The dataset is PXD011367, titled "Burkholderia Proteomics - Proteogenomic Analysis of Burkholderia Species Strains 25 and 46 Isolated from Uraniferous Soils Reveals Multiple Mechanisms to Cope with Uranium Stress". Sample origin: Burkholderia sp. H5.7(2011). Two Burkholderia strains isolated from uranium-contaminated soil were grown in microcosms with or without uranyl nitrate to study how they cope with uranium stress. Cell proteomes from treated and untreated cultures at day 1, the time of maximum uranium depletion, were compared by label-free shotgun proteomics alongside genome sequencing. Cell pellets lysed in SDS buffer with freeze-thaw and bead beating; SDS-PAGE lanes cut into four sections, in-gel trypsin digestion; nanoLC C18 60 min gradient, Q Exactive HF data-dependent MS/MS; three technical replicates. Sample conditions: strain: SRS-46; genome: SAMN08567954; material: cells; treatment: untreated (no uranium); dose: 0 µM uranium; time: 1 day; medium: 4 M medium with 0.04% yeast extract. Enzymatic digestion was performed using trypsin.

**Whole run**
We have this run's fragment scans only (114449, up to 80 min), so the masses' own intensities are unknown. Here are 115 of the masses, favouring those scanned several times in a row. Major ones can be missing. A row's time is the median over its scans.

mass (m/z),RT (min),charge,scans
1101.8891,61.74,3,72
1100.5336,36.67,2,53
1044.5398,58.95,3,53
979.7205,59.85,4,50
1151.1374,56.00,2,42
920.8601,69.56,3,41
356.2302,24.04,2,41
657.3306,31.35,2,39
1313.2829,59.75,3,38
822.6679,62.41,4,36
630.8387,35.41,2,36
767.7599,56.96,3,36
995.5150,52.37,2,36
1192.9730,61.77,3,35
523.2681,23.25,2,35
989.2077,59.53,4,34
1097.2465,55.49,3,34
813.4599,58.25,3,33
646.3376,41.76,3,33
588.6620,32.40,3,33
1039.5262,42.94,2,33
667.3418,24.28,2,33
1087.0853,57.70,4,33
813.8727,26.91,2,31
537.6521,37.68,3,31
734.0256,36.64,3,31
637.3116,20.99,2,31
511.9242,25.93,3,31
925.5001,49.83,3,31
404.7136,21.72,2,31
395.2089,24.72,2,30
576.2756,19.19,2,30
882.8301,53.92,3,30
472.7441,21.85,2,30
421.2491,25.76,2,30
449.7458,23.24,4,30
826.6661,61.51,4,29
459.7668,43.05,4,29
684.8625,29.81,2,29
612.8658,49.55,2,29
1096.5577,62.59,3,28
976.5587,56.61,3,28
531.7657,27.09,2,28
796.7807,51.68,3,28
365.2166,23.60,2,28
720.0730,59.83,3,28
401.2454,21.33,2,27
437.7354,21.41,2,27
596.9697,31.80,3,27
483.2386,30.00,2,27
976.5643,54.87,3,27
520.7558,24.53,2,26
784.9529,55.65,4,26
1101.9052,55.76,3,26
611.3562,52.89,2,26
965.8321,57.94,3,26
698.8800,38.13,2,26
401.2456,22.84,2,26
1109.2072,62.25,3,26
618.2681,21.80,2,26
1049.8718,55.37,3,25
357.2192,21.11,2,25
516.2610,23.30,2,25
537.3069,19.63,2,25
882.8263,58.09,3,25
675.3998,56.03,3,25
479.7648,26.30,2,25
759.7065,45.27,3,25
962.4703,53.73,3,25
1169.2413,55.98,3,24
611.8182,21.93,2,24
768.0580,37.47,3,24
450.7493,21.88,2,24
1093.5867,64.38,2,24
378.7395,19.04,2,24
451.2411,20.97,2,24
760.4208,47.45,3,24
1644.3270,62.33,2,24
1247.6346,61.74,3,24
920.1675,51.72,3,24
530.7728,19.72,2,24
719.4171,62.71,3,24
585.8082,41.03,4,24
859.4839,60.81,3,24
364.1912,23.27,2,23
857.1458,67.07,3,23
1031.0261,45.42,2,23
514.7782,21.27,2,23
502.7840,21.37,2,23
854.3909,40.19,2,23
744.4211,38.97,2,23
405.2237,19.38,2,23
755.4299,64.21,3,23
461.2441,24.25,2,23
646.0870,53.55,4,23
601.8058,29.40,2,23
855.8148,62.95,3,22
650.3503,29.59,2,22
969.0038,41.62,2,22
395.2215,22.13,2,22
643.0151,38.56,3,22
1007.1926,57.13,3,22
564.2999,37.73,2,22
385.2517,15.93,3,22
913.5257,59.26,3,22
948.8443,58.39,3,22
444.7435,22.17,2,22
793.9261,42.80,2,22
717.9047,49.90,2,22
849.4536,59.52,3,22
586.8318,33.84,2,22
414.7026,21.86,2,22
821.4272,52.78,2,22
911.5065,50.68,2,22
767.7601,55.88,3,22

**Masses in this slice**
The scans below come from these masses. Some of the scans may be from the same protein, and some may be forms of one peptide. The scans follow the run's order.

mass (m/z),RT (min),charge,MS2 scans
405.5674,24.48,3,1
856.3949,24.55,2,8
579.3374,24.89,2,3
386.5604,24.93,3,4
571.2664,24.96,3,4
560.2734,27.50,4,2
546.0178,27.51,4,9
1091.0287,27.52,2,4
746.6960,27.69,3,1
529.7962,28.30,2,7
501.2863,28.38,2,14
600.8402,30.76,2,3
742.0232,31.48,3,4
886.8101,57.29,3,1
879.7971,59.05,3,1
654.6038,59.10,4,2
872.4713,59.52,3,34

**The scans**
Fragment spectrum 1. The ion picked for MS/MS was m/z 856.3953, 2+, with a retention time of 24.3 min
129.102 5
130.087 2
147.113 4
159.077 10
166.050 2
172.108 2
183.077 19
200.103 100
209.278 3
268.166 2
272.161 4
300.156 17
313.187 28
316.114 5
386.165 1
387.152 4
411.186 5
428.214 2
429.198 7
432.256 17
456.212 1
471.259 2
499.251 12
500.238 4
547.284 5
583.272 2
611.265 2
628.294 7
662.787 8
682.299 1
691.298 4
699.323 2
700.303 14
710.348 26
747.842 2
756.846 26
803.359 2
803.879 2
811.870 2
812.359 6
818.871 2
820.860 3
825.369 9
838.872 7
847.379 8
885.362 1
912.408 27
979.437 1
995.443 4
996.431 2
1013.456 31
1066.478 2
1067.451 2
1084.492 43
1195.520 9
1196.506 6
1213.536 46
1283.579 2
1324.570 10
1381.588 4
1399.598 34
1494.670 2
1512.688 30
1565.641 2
Possible peptides:
- AQIE[Carbamidomethyl]EATSDYDREK (90%)
Interpreted peaks: 129.102 y1-H2O; 130.087 y1-NH3; 147.113 y1; 172.108 a2; 183.077 b2-NH3; 200.103 b2; 272.161 IE[Carbamidomethyl]-CO internal; 300.156 IE[Carbamidomethyl] internal; 313.187 b3; 316.114 E[Carbamidomethyl]E internal; 387.152 E[Carbamidomethyl]EA internal; 411.186 IE[Carbamidomethyl]E-H2O internal; 428.214 QIE[Carbamidomethyl] internal; 429.198 IE[Carbamidomethyl]E internal; 432.256 y3; 471.259 a4; 499.251 b4; 500.238 IE[Carbamidomethyl]EA internal; 547.284 y4; 611.265 b5-NH3; 628.294 b5; 682.299 b6-NH3; 691.298 y11-H2O 2+; 700.303 y11 2+; 710.348 y5; 747.842 y12-H2O 2+; 756.846 y12 2+; 811.870 y13-H2O 2+; 812.359 y13-NH3 2+; 825.369 y6; 912.408 y7; 995.443 y8-H2O; 996.431 y8-NH3; 1013.456 y8; 1066.478 y9-H2O; 1084.492 y9; 1195.520 y10-H2O; 1196.506 y10-NH3; 1213.536 y10; 1381.588 y11-H2O; 1399.598 y11; 1494.670 y12-H2O; 1512.688 y12

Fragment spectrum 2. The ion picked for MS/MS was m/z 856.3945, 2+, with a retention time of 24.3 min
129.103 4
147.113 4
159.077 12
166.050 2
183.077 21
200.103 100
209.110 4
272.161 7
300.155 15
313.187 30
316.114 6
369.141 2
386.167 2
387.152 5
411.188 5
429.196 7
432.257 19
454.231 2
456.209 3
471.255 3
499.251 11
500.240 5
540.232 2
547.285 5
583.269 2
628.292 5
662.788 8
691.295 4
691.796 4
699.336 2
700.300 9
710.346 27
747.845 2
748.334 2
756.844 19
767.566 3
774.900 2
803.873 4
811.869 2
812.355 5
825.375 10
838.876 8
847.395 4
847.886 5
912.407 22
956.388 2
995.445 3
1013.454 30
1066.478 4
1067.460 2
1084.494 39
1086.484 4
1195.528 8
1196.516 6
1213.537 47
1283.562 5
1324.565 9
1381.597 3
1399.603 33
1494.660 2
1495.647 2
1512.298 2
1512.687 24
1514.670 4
The same precursor as scan 1 and at about the same time. The peaks in common include that scan's y7, y8, y9, y10, y11, y11 2+, y12 and y12 2+.
Possible peptides:
- AQIE[Carbamidomethyl]EATSDYDREK (90%)
Interpreted peaks: 129.103 y1-H2O; 147.113 y1; 183.077 b2-NH3; 200.103 b2; 272.161 IE[Carbamidomethyl]-CO internal; 300.155 IE[Carbamidomethyl] internal; 313.187 b3; 316.114 E[Carbamidomethyl]E internal; 369.141 E[Carbamidomethyl]EA-H2O internal; 387.152 E[Carbamidomethyl]EA internal; 411.188 IE[Carbamidomethyl]E-H2O internal; 429.196 IE[Carbamidomethyl]E internal; 432.257 y3; 471.255 a4; 499.251 b4; 547.285 y4; 628.292 b5; 691.295 y11-H2O 2+; 691.796 y11-NH3 2+; 699.336 b6; 700.300 y11 2+; 710.346 y5; 747.845 y12-H2O 2+; 748.334 y12-NH3 2+; 756.844 y12 2+; 811.869 y13-H2O 2+; 812.355 y13-NH3 2+; 825.375 y6; 847.395 precursor-H2O 2+; 847.886 precursor-NH3 2+; 912.407 y7; 995.445 y8-H2O; 1013.454 y8; 1066.478 y9-H2O; 1067.460 y9-NH3; 1084.494 y9; 1195.528 y10-H2O; 1196.516 y10-NH3; 1213.537 y10; 1381.597 y11-H2O; 1399.603 y11; 1494.660 y12-H2O; 1495.647 y12-NH3; 1512.687 y12

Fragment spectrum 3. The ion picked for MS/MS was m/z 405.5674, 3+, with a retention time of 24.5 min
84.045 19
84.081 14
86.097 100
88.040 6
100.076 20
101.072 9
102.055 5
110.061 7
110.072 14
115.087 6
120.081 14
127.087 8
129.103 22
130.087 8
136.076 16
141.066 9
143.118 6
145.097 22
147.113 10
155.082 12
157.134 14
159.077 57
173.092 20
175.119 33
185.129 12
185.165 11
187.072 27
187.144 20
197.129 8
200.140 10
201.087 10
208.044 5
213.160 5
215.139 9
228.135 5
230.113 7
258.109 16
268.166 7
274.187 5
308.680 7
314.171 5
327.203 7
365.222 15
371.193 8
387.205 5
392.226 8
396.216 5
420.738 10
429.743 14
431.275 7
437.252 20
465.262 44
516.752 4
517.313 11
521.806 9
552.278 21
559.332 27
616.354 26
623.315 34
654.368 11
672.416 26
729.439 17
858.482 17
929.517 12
Possible peptides:
- ATLAELGQAK[Carbamidomethyl]R (75%)
Interpreted peaks: 84.045 imm(E-H2O); 86.097 imm(L/I); 101.072 imm(Q); 102.055 imm(E); 145.097 a2; 155.082 b2-H2O; 157.134 LA-CO internal; 173.092 b2; 175.119 y1; 185.129 LA internal; 187.144 TL-CO internal; 197.129 TL-H2O internal; 201.087 AE internal; 215.139 TL internal; 268.166 b3-H2O; 308.680 y5 2+; 314.171 LAE internal; 365.222 y6 2+; 371.193 AELG internal; 420.738 y7-H2O 2+; 429.743 y7 2+; 431.275 y3; 465.262 y8 2+; 521.806 y9 2+; 559.332 y4; 616.354 y5; 729.439 y6; 858.482 y7; 929.517 y8

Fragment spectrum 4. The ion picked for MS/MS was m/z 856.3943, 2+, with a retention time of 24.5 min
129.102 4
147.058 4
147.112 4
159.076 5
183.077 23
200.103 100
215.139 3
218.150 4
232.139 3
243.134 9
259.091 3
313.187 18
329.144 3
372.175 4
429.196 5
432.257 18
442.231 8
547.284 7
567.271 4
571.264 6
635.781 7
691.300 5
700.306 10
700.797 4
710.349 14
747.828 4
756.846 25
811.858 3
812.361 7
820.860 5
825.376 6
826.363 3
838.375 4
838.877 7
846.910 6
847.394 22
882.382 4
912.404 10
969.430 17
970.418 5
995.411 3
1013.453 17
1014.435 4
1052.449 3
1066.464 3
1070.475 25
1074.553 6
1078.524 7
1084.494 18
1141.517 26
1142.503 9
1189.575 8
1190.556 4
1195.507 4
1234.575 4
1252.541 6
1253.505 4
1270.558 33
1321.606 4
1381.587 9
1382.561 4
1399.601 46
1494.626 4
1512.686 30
Possible peptides:
- AQIEEATSD[Carbamidomethyl]YDREK (40%)
- AQIEE[Carbamidomethyl]ATSDYDREK (25%)
Too few site-determining ions to place the modification firmly.
Interpreted peaks, taking the likeliest candidate: 129.102 y1-H2O; 147.112 y1; 183.077 b2-NH3; 200.103 b2; 215.139 IE-CO internal; 243.134 IE internal; 259.091 EE internal; 313.187 b3; 372.175 IEE internal; 432.257 y3; 442.231 b4; 547.284 y4; 635.781 y10 2+; 691.300 y11-H2O 2+; 700.306 y11 2+; 710.349 y5; 756.846 y12 2+; 812.361 y13-NH3 2+; 847.394 precursor-H2O 2+; 969.430 y7; 1070.475 y8; 1141.517 y9; 1252.541 y10-H2O; 1270.558 y10; 1381.587 y11-H2O; 1382.561 y11-NH3; 1399.601 y11; 1512.686 y12

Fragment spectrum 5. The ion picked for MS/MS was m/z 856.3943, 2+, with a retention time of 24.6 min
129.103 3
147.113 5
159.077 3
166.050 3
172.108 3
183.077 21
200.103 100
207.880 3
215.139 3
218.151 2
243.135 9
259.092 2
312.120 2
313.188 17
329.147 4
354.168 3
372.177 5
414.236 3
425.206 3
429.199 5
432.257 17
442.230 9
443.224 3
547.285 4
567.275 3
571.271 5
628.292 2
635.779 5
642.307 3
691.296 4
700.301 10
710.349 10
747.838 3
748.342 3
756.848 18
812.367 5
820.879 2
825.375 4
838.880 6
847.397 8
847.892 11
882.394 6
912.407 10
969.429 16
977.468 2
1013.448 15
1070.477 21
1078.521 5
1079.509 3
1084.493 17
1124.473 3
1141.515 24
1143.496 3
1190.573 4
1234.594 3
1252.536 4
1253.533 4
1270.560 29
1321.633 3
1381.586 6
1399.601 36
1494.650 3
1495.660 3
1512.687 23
The same precursor as scan 2 and at about the same time. A modification may sit on another residue here, which would move the fragments between the two sites. The peaks in common include that scan's y1, y3, y4, y5, y11, y11 2+, y12 and y12 2+.
Possible peptides:
- AQIEEATSD[Carbamidomethyl]YDREK (70%)
Interpreted peaks: 129.103 y1-H2O; 147.113 y1; 172.108 a2; 183.077 b2-NH3; 200.103 b2; 215.139 IE-CO internal; 243.135 IE internal; 259.092 EE internal; 313.188 b3; 354.168 IEE-H2O internal; 372.177 IEE internal; 414.236 a4; 425.206 b4-NH3; 432.257 y3; 442.230 b4; 547.285 y4; 571.271 b5; 635.779 y10 2+; 642.307 b6; 691.296 y11-H2O 2+; 700.301 y11 2+; 710.349 y5; 747.838 y12-H2O 2+; 748.342 y12-H2O 2+ M+1; 756.848 y12 2+; 820.879 y13 2+; 847.397 precursor-H2O 2+; 847.892 precursor-H2O 2+ M+1; 882.394 y6; 969.429 y7; 1070.477 y8; 1141.515 y9; 1252.536 y10-H2O; 1253.533 y10-NH3; 1270.560 y10; 1381.586 y11-H2O; 1399.601 y11; 1495.660 y12-NH3; 1512.687 y12

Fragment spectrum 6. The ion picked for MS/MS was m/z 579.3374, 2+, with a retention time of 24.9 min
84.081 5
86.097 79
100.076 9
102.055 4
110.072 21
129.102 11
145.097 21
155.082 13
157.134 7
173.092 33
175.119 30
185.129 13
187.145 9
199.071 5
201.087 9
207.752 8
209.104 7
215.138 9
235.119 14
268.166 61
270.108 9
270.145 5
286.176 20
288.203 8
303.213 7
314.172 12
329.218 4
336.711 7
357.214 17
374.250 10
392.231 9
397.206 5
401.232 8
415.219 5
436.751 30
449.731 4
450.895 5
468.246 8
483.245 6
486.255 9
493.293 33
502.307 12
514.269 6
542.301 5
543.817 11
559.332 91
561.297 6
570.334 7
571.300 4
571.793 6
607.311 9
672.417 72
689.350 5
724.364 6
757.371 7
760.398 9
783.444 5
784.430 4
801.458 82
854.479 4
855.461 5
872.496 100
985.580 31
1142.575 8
Possible peptides:
- ATLAELGQAKR (99%)
Interpreted peaks: 84.081 imm(K-NH3); 86.097 imm(L/I); 102.055 imm(E); 145.097 a2; 155.082 b2-H2O; 157.134 LA-CO internal; 173.092 b2; 175.119 y1; 185.129 LA internal; 187.145 TL-CO internal; 201.087 AE internal; 215.138 TL internal; 268.166 b3-H2O; 286.176 b3; 303.213 y2; 314.172 LAE internal; 329.218 a4; 336.711 y6 2+; 357.214 b4; 374.250 y3; 392.231 y7-H2O 2+; 401.232 y7 2+; 415.219 TLAE internal; 436.751 y8 2+; 468.246 b5-H2O; 486.255 b5; 493.293 y9 2+; 502.307 y4; 542.301 y5-NH3; 543.817 y10 2+; 559.332 y5; 570.334 precursor-H2O 2+; 672.417 y6; 783.444 y7-H2O; 801.458 y7; 854.479 y8-H2O; 855.461 b9; 872.496 y8; 985.580 y9

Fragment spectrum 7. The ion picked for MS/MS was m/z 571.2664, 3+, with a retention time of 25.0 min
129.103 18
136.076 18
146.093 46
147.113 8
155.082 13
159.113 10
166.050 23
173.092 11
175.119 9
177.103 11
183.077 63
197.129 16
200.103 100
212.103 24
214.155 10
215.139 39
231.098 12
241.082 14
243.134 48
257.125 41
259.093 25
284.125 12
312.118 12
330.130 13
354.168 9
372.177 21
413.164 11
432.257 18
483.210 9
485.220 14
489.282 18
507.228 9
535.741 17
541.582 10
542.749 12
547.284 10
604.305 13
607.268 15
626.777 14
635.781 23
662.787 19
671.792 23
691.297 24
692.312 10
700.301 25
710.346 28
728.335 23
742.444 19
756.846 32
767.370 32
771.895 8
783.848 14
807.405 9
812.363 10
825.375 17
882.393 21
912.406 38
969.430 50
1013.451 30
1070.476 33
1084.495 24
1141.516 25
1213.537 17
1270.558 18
Possible peptides:
- AQIEE[Carbamidomethyl]ATSDYDREK (25%)
- AQIE[Carbamidomethyl]EATSDYDREK (20%)
- AQIEEATSD[Carbamidomethyl]YDREK (10%)
- AQIEEATSDYD[Carbamidomethyl]REK (5%)
Too few site-determining ions to place the modification firmly.
Interpreted peaks, taking the likeliest candidate: 129.103 y1-H2O; 136.076 imm(Y); 147.113 y1; 183.077 b2-NH3; 200.103 b2; 432.257 y3; 507.228 y8 2+; 542.749 y9 2+; 547.284 y4; 626.777 y10-H2O 2+; 635.781 y10 2+; 691.297 y11-H2O 2+; 700.301 y11 2+; 710.346 y5; 756.846 y12 2+; 812.363 y13-NH3 2+; 825.375 y6; 912.406 y7; 1013.451 y8; 1084.495 y9; 1270.558 y10

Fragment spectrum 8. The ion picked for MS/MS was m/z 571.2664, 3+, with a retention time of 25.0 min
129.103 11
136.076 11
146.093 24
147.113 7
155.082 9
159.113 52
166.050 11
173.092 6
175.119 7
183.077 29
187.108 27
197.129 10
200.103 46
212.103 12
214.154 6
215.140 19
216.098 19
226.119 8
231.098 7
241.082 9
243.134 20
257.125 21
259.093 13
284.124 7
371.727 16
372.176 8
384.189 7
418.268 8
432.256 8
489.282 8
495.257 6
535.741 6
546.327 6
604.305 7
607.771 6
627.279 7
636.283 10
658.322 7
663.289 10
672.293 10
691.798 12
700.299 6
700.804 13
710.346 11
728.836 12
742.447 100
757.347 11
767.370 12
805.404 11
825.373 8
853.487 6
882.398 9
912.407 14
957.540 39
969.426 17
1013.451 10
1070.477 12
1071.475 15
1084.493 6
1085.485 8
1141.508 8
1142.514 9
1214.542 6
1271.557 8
Possible peptides: no reliable match

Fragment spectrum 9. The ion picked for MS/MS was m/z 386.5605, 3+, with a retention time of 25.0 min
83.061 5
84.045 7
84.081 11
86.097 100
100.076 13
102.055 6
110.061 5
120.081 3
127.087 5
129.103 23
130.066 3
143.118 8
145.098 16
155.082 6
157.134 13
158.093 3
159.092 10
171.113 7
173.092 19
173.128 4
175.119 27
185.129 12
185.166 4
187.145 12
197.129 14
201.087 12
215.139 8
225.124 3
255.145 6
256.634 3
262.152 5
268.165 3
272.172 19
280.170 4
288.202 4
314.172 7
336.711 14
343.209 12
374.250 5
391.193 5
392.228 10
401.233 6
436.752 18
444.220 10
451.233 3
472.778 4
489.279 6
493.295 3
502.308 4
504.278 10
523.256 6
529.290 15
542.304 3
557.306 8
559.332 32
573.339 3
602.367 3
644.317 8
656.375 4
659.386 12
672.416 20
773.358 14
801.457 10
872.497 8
The same neutral mass as scan 6, in a different charge state and at about the same time. The peaks in common include scan 6's y5, y6, y6 2+, y7, y7 2+, y8, y8 2+ and y9 2+.
Possible peptides:
- ATLAELGQAKR (99%)
Interpreted peaks: 84.045 imm(E-H2O); 84.081 imm(K-NH3); 86.097 imm(L/I); 102.055 imm(E); 143.118 LG-CO internal; 145.098 a2; 155.082 b2-H2O; 157.134 LA-CO internal; 158.093 y1-NH3; 171.113 LG internal; 173.092 b2; 175.119 y1; 185.129 LA internal; 187.145 TL-CO internal; 197.129 TL-H2O internal; 201.087 AE internal; 215.139 TL internal; 268.165 b3-H2O; 280.170 y5 2+; 314.172 LAE internal; 336.711 y6 2+; 374.250 y3; 392.228 y7-H2O 2+; 401.233 y7 2+; 436.752 y8 2+; 493.295 y9 2+; 502.308 y4; 542.304 y5-NH3; 559.332 y5; 672.416 y6; 801.457 y7; 872.497 y8

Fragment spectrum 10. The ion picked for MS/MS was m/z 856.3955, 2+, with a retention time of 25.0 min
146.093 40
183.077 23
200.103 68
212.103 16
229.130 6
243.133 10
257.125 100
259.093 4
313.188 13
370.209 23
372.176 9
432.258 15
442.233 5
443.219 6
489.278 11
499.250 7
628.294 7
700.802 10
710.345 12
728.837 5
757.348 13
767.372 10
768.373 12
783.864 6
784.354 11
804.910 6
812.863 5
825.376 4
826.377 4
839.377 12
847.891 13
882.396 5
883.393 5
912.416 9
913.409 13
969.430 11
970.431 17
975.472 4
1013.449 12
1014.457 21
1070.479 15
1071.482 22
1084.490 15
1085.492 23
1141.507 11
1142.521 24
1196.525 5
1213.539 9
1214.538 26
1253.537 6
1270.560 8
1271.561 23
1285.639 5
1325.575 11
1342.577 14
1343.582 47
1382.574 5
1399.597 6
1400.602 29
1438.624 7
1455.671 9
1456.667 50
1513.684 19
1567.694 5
Possible peptides:
- AQIEE[Carbamidomethyl]ATSDYDREK (35%)
- AQIE[Carbamidomethyl]EATSDYDREK (25%)
- [Carbamidomethyl]-AQIEEATSDYDREK (10%)
Too few site-determining ions to place the modification firmly.
Interpreted peaks, taking the likeliest candidate: 183.077 b2-NH3; 200.103 b2; 313.188 b3; 432.258 y3; 442.233 b4; 628.294 b5; 710.345 y5; 825.376 y6; 826.377 y6 M+1; 847.891 precursor-NH3 2+; 912.416 y7; 1013.449 y8; 1084.490 y9; 1253.537 y10-NH3; 1270.560 y10; 1382.574 y11-NH3; 1399.597 y11

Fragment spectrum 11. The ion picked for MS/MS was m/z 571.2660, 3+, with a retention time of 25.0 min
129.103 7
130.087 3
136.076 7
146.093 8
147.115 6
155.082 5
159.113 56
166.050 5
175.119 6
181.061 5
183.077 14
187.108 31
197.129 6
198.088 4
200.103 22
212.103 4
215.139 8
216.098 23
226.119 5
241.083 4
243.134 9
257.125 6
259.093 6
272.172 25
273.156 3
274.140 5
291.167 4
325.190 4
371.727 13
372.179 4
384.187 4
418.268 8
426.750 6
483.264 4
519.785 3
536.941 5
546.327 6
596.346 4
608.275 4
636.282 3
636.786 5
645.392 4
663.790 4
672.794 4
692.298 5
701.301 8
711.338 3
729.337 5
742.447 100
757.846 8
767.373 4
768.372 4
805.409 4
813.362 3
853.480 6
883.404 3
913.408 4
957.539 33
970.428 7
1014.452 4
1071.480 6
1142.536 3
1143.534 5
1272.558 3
Possible peptides:
- AQIEEATSDYDRE[Carbamidomethyl]K (20%)
- AQIEEATSDYD[Carbamidomethyl]REK (20%)
Too few site-determining ions to place the modification firmly.
Interpreted peaks, taking the likeliest candidate: 129.103 y1-H2O; 130.087 y1-NH3; 136.076 imm(Y); 147.115 y1; 183.077 b2-NH3; 200.103 b2; 384.187 y5 2+; 767.373 y5; 768.372 y5 M+1; 813.362 b8-NH3

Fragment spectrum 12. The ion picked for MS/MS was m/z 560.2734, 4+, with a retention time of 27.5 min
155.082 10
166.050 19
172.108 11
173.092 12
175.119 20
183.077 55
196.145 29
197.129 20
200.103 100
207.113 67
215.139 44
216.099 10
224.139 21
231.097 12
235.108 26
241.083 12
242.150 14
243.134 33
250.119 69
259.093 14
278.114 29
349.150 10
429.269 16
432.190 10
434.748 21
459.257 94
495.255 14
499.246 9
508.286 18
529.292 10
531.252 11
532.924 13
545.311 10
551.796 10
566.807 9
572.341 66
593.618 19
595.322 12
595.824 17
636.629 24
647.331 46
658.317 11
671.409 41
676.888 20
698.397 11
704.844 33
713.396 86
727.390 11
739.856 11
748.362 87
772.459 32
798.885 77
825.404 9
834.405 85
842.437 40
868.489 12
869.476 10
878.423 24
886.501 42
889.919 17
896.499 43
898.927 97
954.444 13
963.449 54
Possible peptides:
- AQIEEATSDYDRE[Carbamidomethyl]KLQER (40%)
- AQIEEATSDYDREKLQE[Carbamidomethyl]R (15%)
- AQIEEATSDYDREK[Carbamidomethyl]LQER (15%)
Too few site-determining ions to place the modification firmly.
Interpreted peaks, taking the likeliest candidate: 155.082 AT-H2O internal; 172.108 a2; 173.092 AT internal; 175.119 y1; 183.077 b2-NH3; 200.103 b2; 215.139 IE-CO internal; 231.097 EE-CO internal; 241.083 EE-H2O internal; 242.150 QI internal; 243.134 IE internal; 259.093 EE internal; 499.246 y11 3+; 508.286 y7 2+; 532.924 y12 3+; 545.311 y4; 647.331 y9 2+; 704.844 y10 2+; 748.362 y11 2+; 798.885 y12 2+; 825.404 y13-H2O 2+; 834.405 y13 2+; 842.437 y6-NH3; 889.919 y14-H2O 2+; 898.927 y14 2+; 954.444 y15-H2O 2+; 963.449 y15 2+

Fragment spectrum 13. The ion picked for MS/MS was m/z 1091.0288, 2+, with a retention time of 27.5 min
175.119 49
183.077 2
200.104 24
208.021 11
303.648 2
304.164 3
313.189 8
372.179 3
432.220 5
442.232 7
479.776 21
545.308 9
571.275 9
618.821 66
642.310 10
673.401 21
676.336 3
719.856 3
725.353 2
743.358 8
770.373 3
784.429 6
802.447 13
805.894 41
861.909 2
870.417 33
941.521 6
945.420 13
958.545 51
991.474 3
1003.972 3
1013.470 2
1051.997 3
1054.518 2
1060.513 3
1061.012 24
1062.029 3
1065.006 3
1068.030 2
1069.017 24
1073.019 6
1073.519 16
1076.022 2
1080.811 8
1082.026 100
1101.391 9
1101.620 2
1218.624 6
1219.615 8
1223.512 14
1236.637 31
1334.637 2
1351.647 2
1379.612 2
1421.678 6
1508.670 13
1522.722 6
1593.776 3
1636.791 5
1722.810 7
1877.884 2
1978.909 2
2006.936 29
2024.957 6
Relative to scan 1, this peptide measures about 469.27 Da heavier. Recurring here: that scan's b2 and b3. Shifted by that mass, divided by the ion's charge: that scan's y12 2+ to 991.474 (y16 2+ here).
Possible peptides:
- AQIEEATSDYDREKLQER (99%)
Interpreted peaks: 175.119 y1; 183.077 b2-NH3; 200.104 b2; 304.164 y2; 313.189 b3; 372.179 IEE internal; 432.220 y3; 442.232 b4; 545.308 y4; 571.275 b5; 618.821 y9 2+; 642.310 b6; 673.401 y5; 676.336 y10 2+; 719.856 y11 2+; 725.353 b7-H2O; 743.358 b7; 770.373 y12 2+; 784.429 y6-H2O; 802.447 y6; 805.894 y13 2+; 861.909 y14-NH3 2+; 870.417 y14 2+; 941.521 y7-NH3; 945.420 b9; 958.545 y7; 991.474 y16 2+; 1003.972 b17 2+; 1082.026 precursor-H2O 2+; 1218.624 y9-H2O; 1219.615 y9-NH3; 1223.512 b11; 1236.637 y9; 1334.637 y10-NH3; 1379.612 b12; 1421.678 y11-NH3; 1508.670 b13; 1522.722 y12-NH3; 1722.810 y14-NH3; 1877.884 b16; 2006.936 b17

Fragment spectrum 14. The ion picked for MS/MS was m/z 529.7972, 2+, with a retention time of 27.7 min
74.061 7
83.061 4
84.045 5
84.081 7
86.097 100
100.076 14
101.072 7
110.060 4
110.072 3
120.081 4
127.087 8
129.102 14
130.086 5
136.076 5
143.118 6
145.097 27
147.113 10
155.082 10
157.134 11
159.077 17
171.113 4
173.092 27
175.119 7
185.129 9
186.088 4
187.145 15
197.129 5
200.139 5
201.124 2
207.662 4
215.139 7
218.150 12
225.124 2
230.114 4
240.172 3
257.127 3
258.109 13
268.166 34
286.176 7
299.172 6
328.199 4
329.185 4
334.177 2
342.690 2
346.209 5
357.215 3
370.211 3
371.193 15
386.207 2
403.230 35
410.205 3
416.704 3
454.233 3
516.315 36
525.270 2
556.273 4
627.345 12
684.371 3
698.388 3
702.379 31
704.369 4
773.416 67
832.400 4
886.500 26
Against scan 9, this peptide measures about 99.08 Da lighter. The peaks in common include that scan's b2. Moved by the same mass: that scan's y4 to 403.230, y7 to 702.379 (y6 here), y8 to 773.416 (y7 here).
Possible peptides:
- ATLAE[Carbamidomethyl]LGQAK (90%)
Interpreted peaks: 74.061 imm(T); 84.045 imm(Q-NH3); 84.081 imm(K-NH3); 86.097 imm(L/I); 101.072 imm(Q); 129.102 y1-H2O; 130.086 y1-NH3; 143.118 LG-CO internal; 145.097 a2; 147.113 y1; 155.082 b2-H2O; 157.134 LA-CO internal; 171.113 LG internal; 173.092 b2; 185.129 LA internal; 186.088 GQ internal; 187.145 TL-CO internal; 197.129 TL-H2O internal; 200.139 y2-H2O; 201.124 y2-NH3; 215.139 TL internal; 218.150 y2; 230.114 AE[Carbamidomethyl]-CO internal; 257.127 GQA internal; 258.109 AE[Carbamidomethyl] internal; 268.166 b3-H2O; 286.176 b3; 299.172 LGQ internal; 328.199 y3-H2O; 329.185 y3-NH3; 342.690 y6-H2O 2+; 346.209 y3; 357.215 b4; 370.211 LGQA internal; 371.193 LAE[Carbamidomethyl] internal; 386.207 y4-NH3; 403.230 y4; 516.315 y5; 525.270 b5-H2O; 684.371 y6-H2O; 702.379 y6; 773.416 y7; 886.500 y8

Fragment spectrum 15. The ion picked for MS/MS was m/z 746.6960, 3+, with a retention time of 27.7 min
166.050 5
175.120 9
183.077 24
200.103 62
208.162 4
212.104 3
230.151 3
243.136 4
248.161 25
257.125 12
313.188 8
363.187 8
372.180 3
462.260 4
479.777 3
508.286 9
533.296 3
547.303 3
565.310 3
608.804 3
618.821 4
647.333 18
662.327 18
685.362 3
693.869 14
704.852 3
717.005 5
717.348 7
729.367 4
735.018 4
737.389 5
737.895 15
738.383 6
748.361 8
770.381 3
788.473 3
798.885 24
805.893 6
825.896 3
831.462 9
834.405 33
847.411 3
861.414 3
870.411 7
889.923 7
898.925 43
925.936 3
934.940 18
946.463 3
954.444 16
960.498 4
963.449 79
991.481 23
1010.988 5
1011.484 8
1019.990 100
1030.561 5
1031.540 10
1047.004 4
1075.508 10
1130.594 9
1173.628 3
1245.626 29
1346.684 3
Possible peptides:
- AQIEEATSDYDRE[Carbamidomethyl]KLQER (25%)
- AQIEEATSDYDREKLQE[Carbamidomethyl]R (25%)
- AQIEEATSDYD[Carbamidomethyl]REKLQER (15%)
- AQIEEATSDYDREK[Carbamidomethyl]LQER (10%)
Too few site-determining ions to place the modification firmly.
Interpreted peaks, taking the likeliest candidate: 175.120 y1; 183.077 b2-NH3; 200.103 b2; 243.136 IE internal; 313.188 b3; 372.180 IEE internal; 508.286 y7 2+; 647.333 y9 2+; 704.852 y10 2+; 748.361 y11 2+; 798.885 y12 2+; 825.896 y13-NH3 2+; 834.405 y13 2+; 889.923 y14-H2O 2+; 898.925 y14 2+; 954.444 y15-H2O 2+; 963.449 y15 2+; 1010.988 y16-H2O 2+; 1011.484 y16-NH3 2+; 1019.990 y16 2+; 1075.508 y17-NH3 2+; 1130.594 y8

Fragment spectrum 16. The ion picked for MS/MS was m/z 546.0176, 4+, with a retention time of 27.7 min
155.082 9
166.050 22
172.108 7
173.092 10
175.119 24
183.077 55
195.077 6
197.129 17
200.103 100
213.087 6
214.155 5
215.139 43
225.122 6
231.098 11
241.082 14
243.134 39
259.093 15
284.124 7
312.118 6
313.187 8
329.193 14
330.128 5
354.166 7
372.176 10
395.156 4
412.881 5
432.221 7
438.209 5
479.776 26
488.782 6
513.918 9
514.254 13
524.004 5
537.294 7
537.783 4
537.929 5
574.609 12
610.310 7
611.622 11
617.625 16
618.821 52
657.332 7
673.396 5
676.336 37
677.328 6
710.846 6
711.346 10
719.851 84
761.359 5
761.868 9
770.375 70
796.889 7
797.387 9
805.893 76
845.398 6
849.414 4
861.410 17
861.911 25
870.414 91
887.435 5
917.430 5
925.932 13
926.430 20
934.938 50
Same neutral mass as scan 13, in a different charge state and at about the same time. Recurring here: that scan's y3, y5, y9 2+, y10 2+, y11 2+, y12 2+, y13 2+ and y14 2+.
Possible peptides:
- AQIEEATSDYDREKLQER (99%)
Interpreted peaks: 155.082 AT-H2O internal; 172.108 a2; 173.092 AT internal; 175.119 y1; 183.077 b2-NH3; 200.103 b2; 215.139 IE-CO internal; 225.122 IE-H2O internal; 231.098 EE-CO internal; 241.082 EE-H2O internal; 243.134 IE internal; 259.093 EE internal; 312.118 EEA-H2O internal; 313.187 b3; 330.128 EEA internal; 354.166 IEE-H2O internal; 372.176 IEE internal; 412.881 y9 3+; 432.221 y3; 479.776 y7 2+; 513.918 y12 3+; 514.254 y12 3+ M+1; 537.294 y8 2+; 610.310 y9-NH3 2+; 618.821 y9 2+; 673.396 y5; 676.336 y10 2+; 710.846 y11-H2O 2+; 711.346 y11-H2O 2+ M+1; 719.851 y11 2+; 761.868 y12-NH3 2+; 770.375 y12 2+; 796.889 y13-H2O 2+; 797.387 y13-NH3 2+; 805.893 y13 2+; 861.410 y14-H2O 2+; 861.911 y14-H2O 2+ M+1; 870.414 y14 2+; 925.932 y15-H2O 2+; 926.430 y15-NH3 2+; 934.938 y15 2+

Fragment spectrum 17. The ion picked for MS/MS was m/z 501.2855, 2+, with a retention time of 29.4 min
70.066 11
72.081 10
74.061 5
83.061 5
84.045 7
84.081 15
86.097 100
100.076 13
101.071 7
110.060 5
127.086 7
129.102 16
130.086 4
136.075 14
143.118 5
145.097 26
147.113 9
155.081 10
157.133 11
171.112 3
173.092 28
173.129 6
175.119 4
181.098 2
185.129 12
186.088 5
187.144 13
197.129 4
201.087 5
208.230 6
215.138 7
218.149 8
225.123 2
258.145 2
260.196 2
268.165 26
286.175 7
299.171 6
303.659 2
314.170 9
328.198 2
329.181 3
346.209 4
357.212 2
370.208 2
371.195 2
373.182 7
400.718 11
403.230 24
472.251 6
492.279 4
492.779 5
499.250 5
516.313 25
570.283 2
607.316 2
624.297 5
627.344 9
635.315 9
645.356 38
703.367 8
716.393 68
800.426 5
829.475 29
Compared with scan 14, this peptide measures about 57.02 Da lighter. Recurring here: scan 14's b2, b3, b4, y1, y2, y3, y4 and y5. Shifted by that mass: that scan's y6 to 645.356, y7 to 716.393, y8 to 829.475.
Possible peptides:
- ATLAELGQAK (99%)
Interpreted peaks: 74.061 imm(T); 84.045 imm(E-H2O); 84.081 imm(K-NH3); 86.097 imm(L/I); 101.071 imm(Q); 129.102 y1-H2O; 130.086 y1-NH3; 143.118 LG-CO internal; 145.097 a2; 147.113 y1; 155.081 b2-H2O; 157.133 LA-CO internal; 171.112 LG internal; 173.092 b2; 185.129 LA internal; 186.088 GQ internal; 187.144 TL-CO internal; 197.129 TL-H2O internal; 201.087 AE internal; 215.138 TL internal; 218.149 y2; 268.165 b3-H2O; 286.175 b3; 299.171 LGQ internal; 314.170 LAE internal; 328.198 y3-H2O; 329.181 y3-NH3; 346.209 y3; 357.212 b4; 370.208 LGQA internal; 371.195 AELG internal; 403.230 y4; 492.279 precursor-H2O 2+; 492.779 precursor-H2O 2+ M+1; 516.313 y5; 627.344 y6-H2O; 645.356 y6; 716.393 y7; 829.475 y8

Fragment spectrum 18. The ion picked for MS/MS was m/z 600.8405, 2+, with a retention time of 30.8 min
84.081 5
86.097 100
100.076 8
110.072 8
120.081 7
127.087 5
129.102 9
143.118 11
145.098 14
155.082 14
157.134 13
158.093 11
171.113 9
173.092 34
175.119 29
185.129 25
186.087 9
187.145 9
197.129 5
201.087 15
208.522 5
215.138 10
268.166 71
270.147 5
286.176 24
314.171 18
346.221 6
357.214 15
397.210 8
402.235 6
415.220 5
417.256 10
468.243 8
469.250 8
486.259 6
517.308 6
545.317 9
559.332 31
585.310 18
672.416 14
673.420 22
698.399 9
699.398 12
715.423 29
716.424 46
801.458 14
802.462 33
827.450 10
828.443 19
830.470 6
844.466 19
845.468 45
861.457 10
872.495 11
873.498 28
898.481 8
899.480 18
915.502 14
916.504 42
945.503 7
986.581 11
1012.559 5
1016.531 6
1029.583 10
Compared with scan 6, the neutral mass is about 43.01 Da heavier. Recurring here: that scan's b2, b3, b4, b5 and y1. Shifted by that mass: that scan's y2 to 346.221, y3 to 417.256, y4 to 545.317, y6 to 715.423, y7 to 844.466.
Possible peptides:
- ATLAELGQAK[Carbamyl]R (90%)
Interpreted peaks: 86.097 imm(L/I); 143.118 LG-CO internal; 145.098 a2; 155.082 b2-H2O; 157.134 LA-CO internal; 158.093 y1-NH3; 171.113 LG internal; 173.092 b2; 175.119 y1; 185.129 LA internal; 186.087 GQ internal; 187.145 TL-CO internal; 197.129 TL-H2O internal; 201.087 AE internal; 215.138 TL internal; 268.166 b3-H2O; 286.176 b3; 314.171 LAE internal; 346.221 y2; 357.214 b4; 415.220 TLAE internal; 417.256 y3; 468.243 b5-H2O; 486.259 b5; 545.317 y4; 585.310 y5-NH3; 698.399 y6-NH3; 715.423 y6; 844.466 y7; 898.481 y8-NH3; 915.502 y8

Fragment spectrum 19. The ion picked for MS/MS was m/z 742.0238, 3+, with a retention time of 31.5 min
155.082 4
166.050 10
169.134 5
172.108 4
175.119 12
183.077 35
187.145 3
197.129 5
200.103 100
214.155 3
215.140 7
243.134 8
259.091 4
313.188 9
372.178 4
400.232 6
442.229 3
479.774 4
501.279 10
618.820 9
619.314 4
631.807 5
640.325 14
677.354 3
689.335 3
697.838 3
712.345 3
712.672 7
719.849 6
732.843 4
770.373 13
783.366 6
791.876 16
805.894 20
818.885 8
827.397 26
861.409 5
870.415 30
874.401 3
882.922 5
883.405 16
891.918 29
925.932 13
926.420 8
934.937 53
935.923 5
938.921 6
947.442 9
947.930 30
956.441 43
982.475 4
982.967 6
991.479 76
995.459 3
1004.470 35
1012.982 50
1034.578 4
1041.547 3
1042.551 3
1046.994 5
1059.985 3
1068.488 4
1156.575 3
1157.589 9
Relative to scan 13, the neutral mass is about 43.01 Da heavier. Shared peaks include scan 13's b2, b3, b4 and y1. Shifted by that mass, divided by the ion's charge: that scan's y9 2+ to 640.325, y10 2+ to 697.838, y12 2+ to 791.876, y13 2+ to 827.397, y14 2+ to 891.918.
Possible peptides:
- AQIEEATSDYDREK[Carbamyl]LQER (60%)
Interpreted peaks: 172.108 a2; 175.119 y1; 183.077 b2-NH3; 200.103 b2; 215.140 IE-CO internal; 243.134 IE internal; 259.091 EE internal; 313.188 b3; 372.178 IEE internal; 442.229 b4; 501.279 y7 2+; 631.807 y9-NH3 2+; 640.325 y9 2+; 697.838 y10 2+; 732.843 y11-NH3 2+; 783.366 y12-NH3 2+; 791.876 y12 2+; 818.885 y13-NH3 2+; 827.397 y13 2+; 883.405 y14-NH3 2+; 891.918 y14 2+; 947.442 y15-H2O 2+; 947.930 y15-NH3 2+; 956.441 y15 2+; 1004.470 y16-NH3 2+; 1012.982 y16 2+; 1068.488 y17-NH3 2+

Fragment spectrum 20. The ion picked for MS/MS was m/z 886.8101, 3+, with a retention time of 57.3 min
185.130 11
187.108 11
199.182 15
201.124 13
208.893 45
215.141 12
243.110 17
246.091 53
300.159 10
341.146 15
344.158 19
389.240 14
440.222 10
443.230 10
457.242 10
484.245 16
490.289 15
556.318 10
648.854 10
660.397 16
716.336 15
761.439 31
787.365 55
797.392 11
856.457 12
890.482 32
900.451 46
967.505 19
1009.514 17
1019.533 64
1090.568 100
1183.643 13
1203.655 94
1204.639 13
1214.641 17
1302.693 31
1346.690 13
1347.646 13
Possible peptides:
- [Carbamyl]-AMLEDIAILTGGQVIAEETGLTLEK (65%)
Interpreted peaks: 185.130 IA internal; 215.141 LT internal; 243.110 GGQ internal; 246.091 b2; 300.159 DIA internal; 344.158 TGGQ internal; 389.240 y3; 490.289 y4; 660.397 y6; 716.336 b6; 761.439 y7; 787.365 b7; 890.482 y8; 900.451 b8; 1019.533 y9; 1090.568 y10; 1203.655 y11; 1302.693 y12

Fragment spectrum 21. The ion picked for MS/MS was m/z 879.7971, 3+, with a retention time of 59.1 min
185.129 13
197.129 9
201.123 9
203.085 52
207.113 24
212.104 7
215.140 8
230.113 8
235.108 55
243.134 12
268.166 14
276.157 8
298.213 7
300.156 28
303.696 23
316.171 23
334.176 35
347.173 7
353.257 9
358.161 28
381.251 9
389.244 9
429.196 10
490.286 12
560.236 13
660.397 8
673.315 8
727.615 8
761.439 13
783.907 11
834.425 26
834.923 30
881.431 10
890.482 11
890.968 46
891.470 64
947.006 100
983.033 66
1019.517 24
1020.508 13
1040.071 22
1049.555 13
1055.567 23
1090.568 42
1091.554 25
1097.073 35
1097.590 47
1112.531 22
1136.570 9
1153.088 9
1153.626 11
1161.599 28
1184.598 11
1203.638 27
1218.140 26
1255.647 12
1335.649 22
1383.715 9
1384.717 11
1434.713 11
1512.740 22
Possible peptides: no confident match

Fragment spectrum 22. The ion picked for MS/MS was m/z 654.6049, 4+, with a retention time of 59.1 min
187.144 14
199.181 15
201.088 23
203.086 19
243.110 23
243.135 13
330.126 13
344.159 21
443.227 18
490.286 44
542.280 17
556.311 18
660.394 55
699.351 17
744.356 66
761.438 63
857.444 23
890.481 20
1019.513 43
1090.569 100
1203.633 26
Possible peptides:
- AMLEDIAILTGGQVIAEETGLTLEK (90%)
Interpreted peaks: 201.088 AE internal; 203.086 b2; 243.110 GGQ internal; 243.135 LE internal; 330.126 AEE internal; 344.159 TGGQ internal; 490.286 y4; 660.394 y6; 744.356 b7; 761.438 y7; 857.444 b8; 890.481 y8; 1019.513 y9; 1090.569 y10; 1203.633 y11

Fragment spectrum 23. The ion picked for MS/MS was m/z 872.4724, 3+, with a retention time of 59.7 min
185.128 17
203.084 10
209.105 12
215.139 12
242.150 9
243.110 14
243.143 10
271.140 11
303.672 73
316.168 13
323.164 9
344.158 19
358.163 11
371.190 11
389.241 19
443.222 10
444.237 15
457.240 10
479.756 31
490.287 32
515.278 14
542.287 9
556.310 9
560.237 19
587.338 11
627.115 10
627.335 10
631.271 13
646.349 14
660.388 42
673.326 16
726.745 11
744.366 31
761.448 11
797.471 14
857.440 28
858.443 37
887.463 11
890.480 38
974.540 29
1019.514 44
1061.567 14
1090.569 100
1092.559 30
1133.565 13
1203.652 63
The same neutral mass as scan 22, in a different charge state. Recurring here: scan 22's b8, y4, y6, y7, y8, y9, y10 and y11.
Possible peptides:
- AMLEDIAILTGGQVIAEETGLTLEK (99%)
Interpreted peaks: 185.128 IA internal; 203.084 b2; 215.139 LT internal; 243.110 GGQ internal; 316.168 b3; 344.158 TGGQ internal; 358.163 LED internal; 389.241 y3; 490.287 y4; 560.237 b5; 660.388 y6; 673.326 b6; 744.366 b7; 761.448 y7; 857.440 b8; 890.480 y8; 1019.514 y9; 1090.569 y10; 1203.652 y11

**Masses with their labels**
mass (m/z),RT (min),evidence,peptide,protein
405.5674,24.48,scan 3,ATLAELGQAK[Carbamidomethyl]R (uncertain),"groEL, if the peptide is right"
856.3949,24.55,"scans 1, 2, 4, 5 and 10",AQIE[Carbamidomethyl]EATSDYDREK,groEL
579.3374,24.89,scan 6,ATLAELGQAKR,groEL
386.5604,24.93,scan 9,ATLAELGQAKR,groEL
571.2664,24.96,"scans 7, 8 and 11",AQIEE[Carbamidomethyl]ATSDYDREK (only a guess),"groEL, if the peptide is right"
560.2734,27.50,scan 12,AQIEEATSDYDRE[Carbamidomethyl]KLQER (only a guess),"groEL, if the peptide is right"
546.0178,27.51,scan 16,AQIEEATSDYDREKLQER,groEL
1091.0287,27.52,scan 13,AQIEEATSDYDREKLQER,groEL
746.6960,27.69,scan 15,AQIEEATSDYDRE[Carbamidomethyl]KLQER (only a guess),"groEL, if the peptide is right"
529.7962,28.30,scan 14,ATLAE[Carbamidomethyl]LGQAK,groEL
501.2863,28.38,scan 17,ATLAELGQAK,groEL
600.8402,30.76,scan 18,ATLAELGQAK[Carbamyl]R,groEL
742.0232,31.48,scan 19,AQIEEATSDYDREK[Carbamyl]LQER (uncertain),"groEL, if the peptide is right"
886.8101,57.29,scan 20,[Carbamyl]-AMLEDIAILTGGQVIAEETGLTLEK (uncertain),"groEL, if the peptide is right"
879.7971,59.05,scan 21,not assigned,-
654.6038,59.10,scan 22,AMLEDIAILTGGQVIAEETGLTLEK,groEL
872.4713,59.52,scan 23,AMLEDIAILTGGQVIAEETGLTLEK,groEL

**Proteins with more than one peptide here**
- Scans 1, 2, 6, 9, 13, 14, 16, 17, 18, 22 and 23: 5 peptides of Chaperonin GroEL (groEL, Q9ZFE0, Burkholderia cepacia). These scans cover residues 287-322 and 351-368 of its 546 residues. Scans 3, 4, 5, 7, 10, 11, 12, 15, 19 and 20 may belong here too.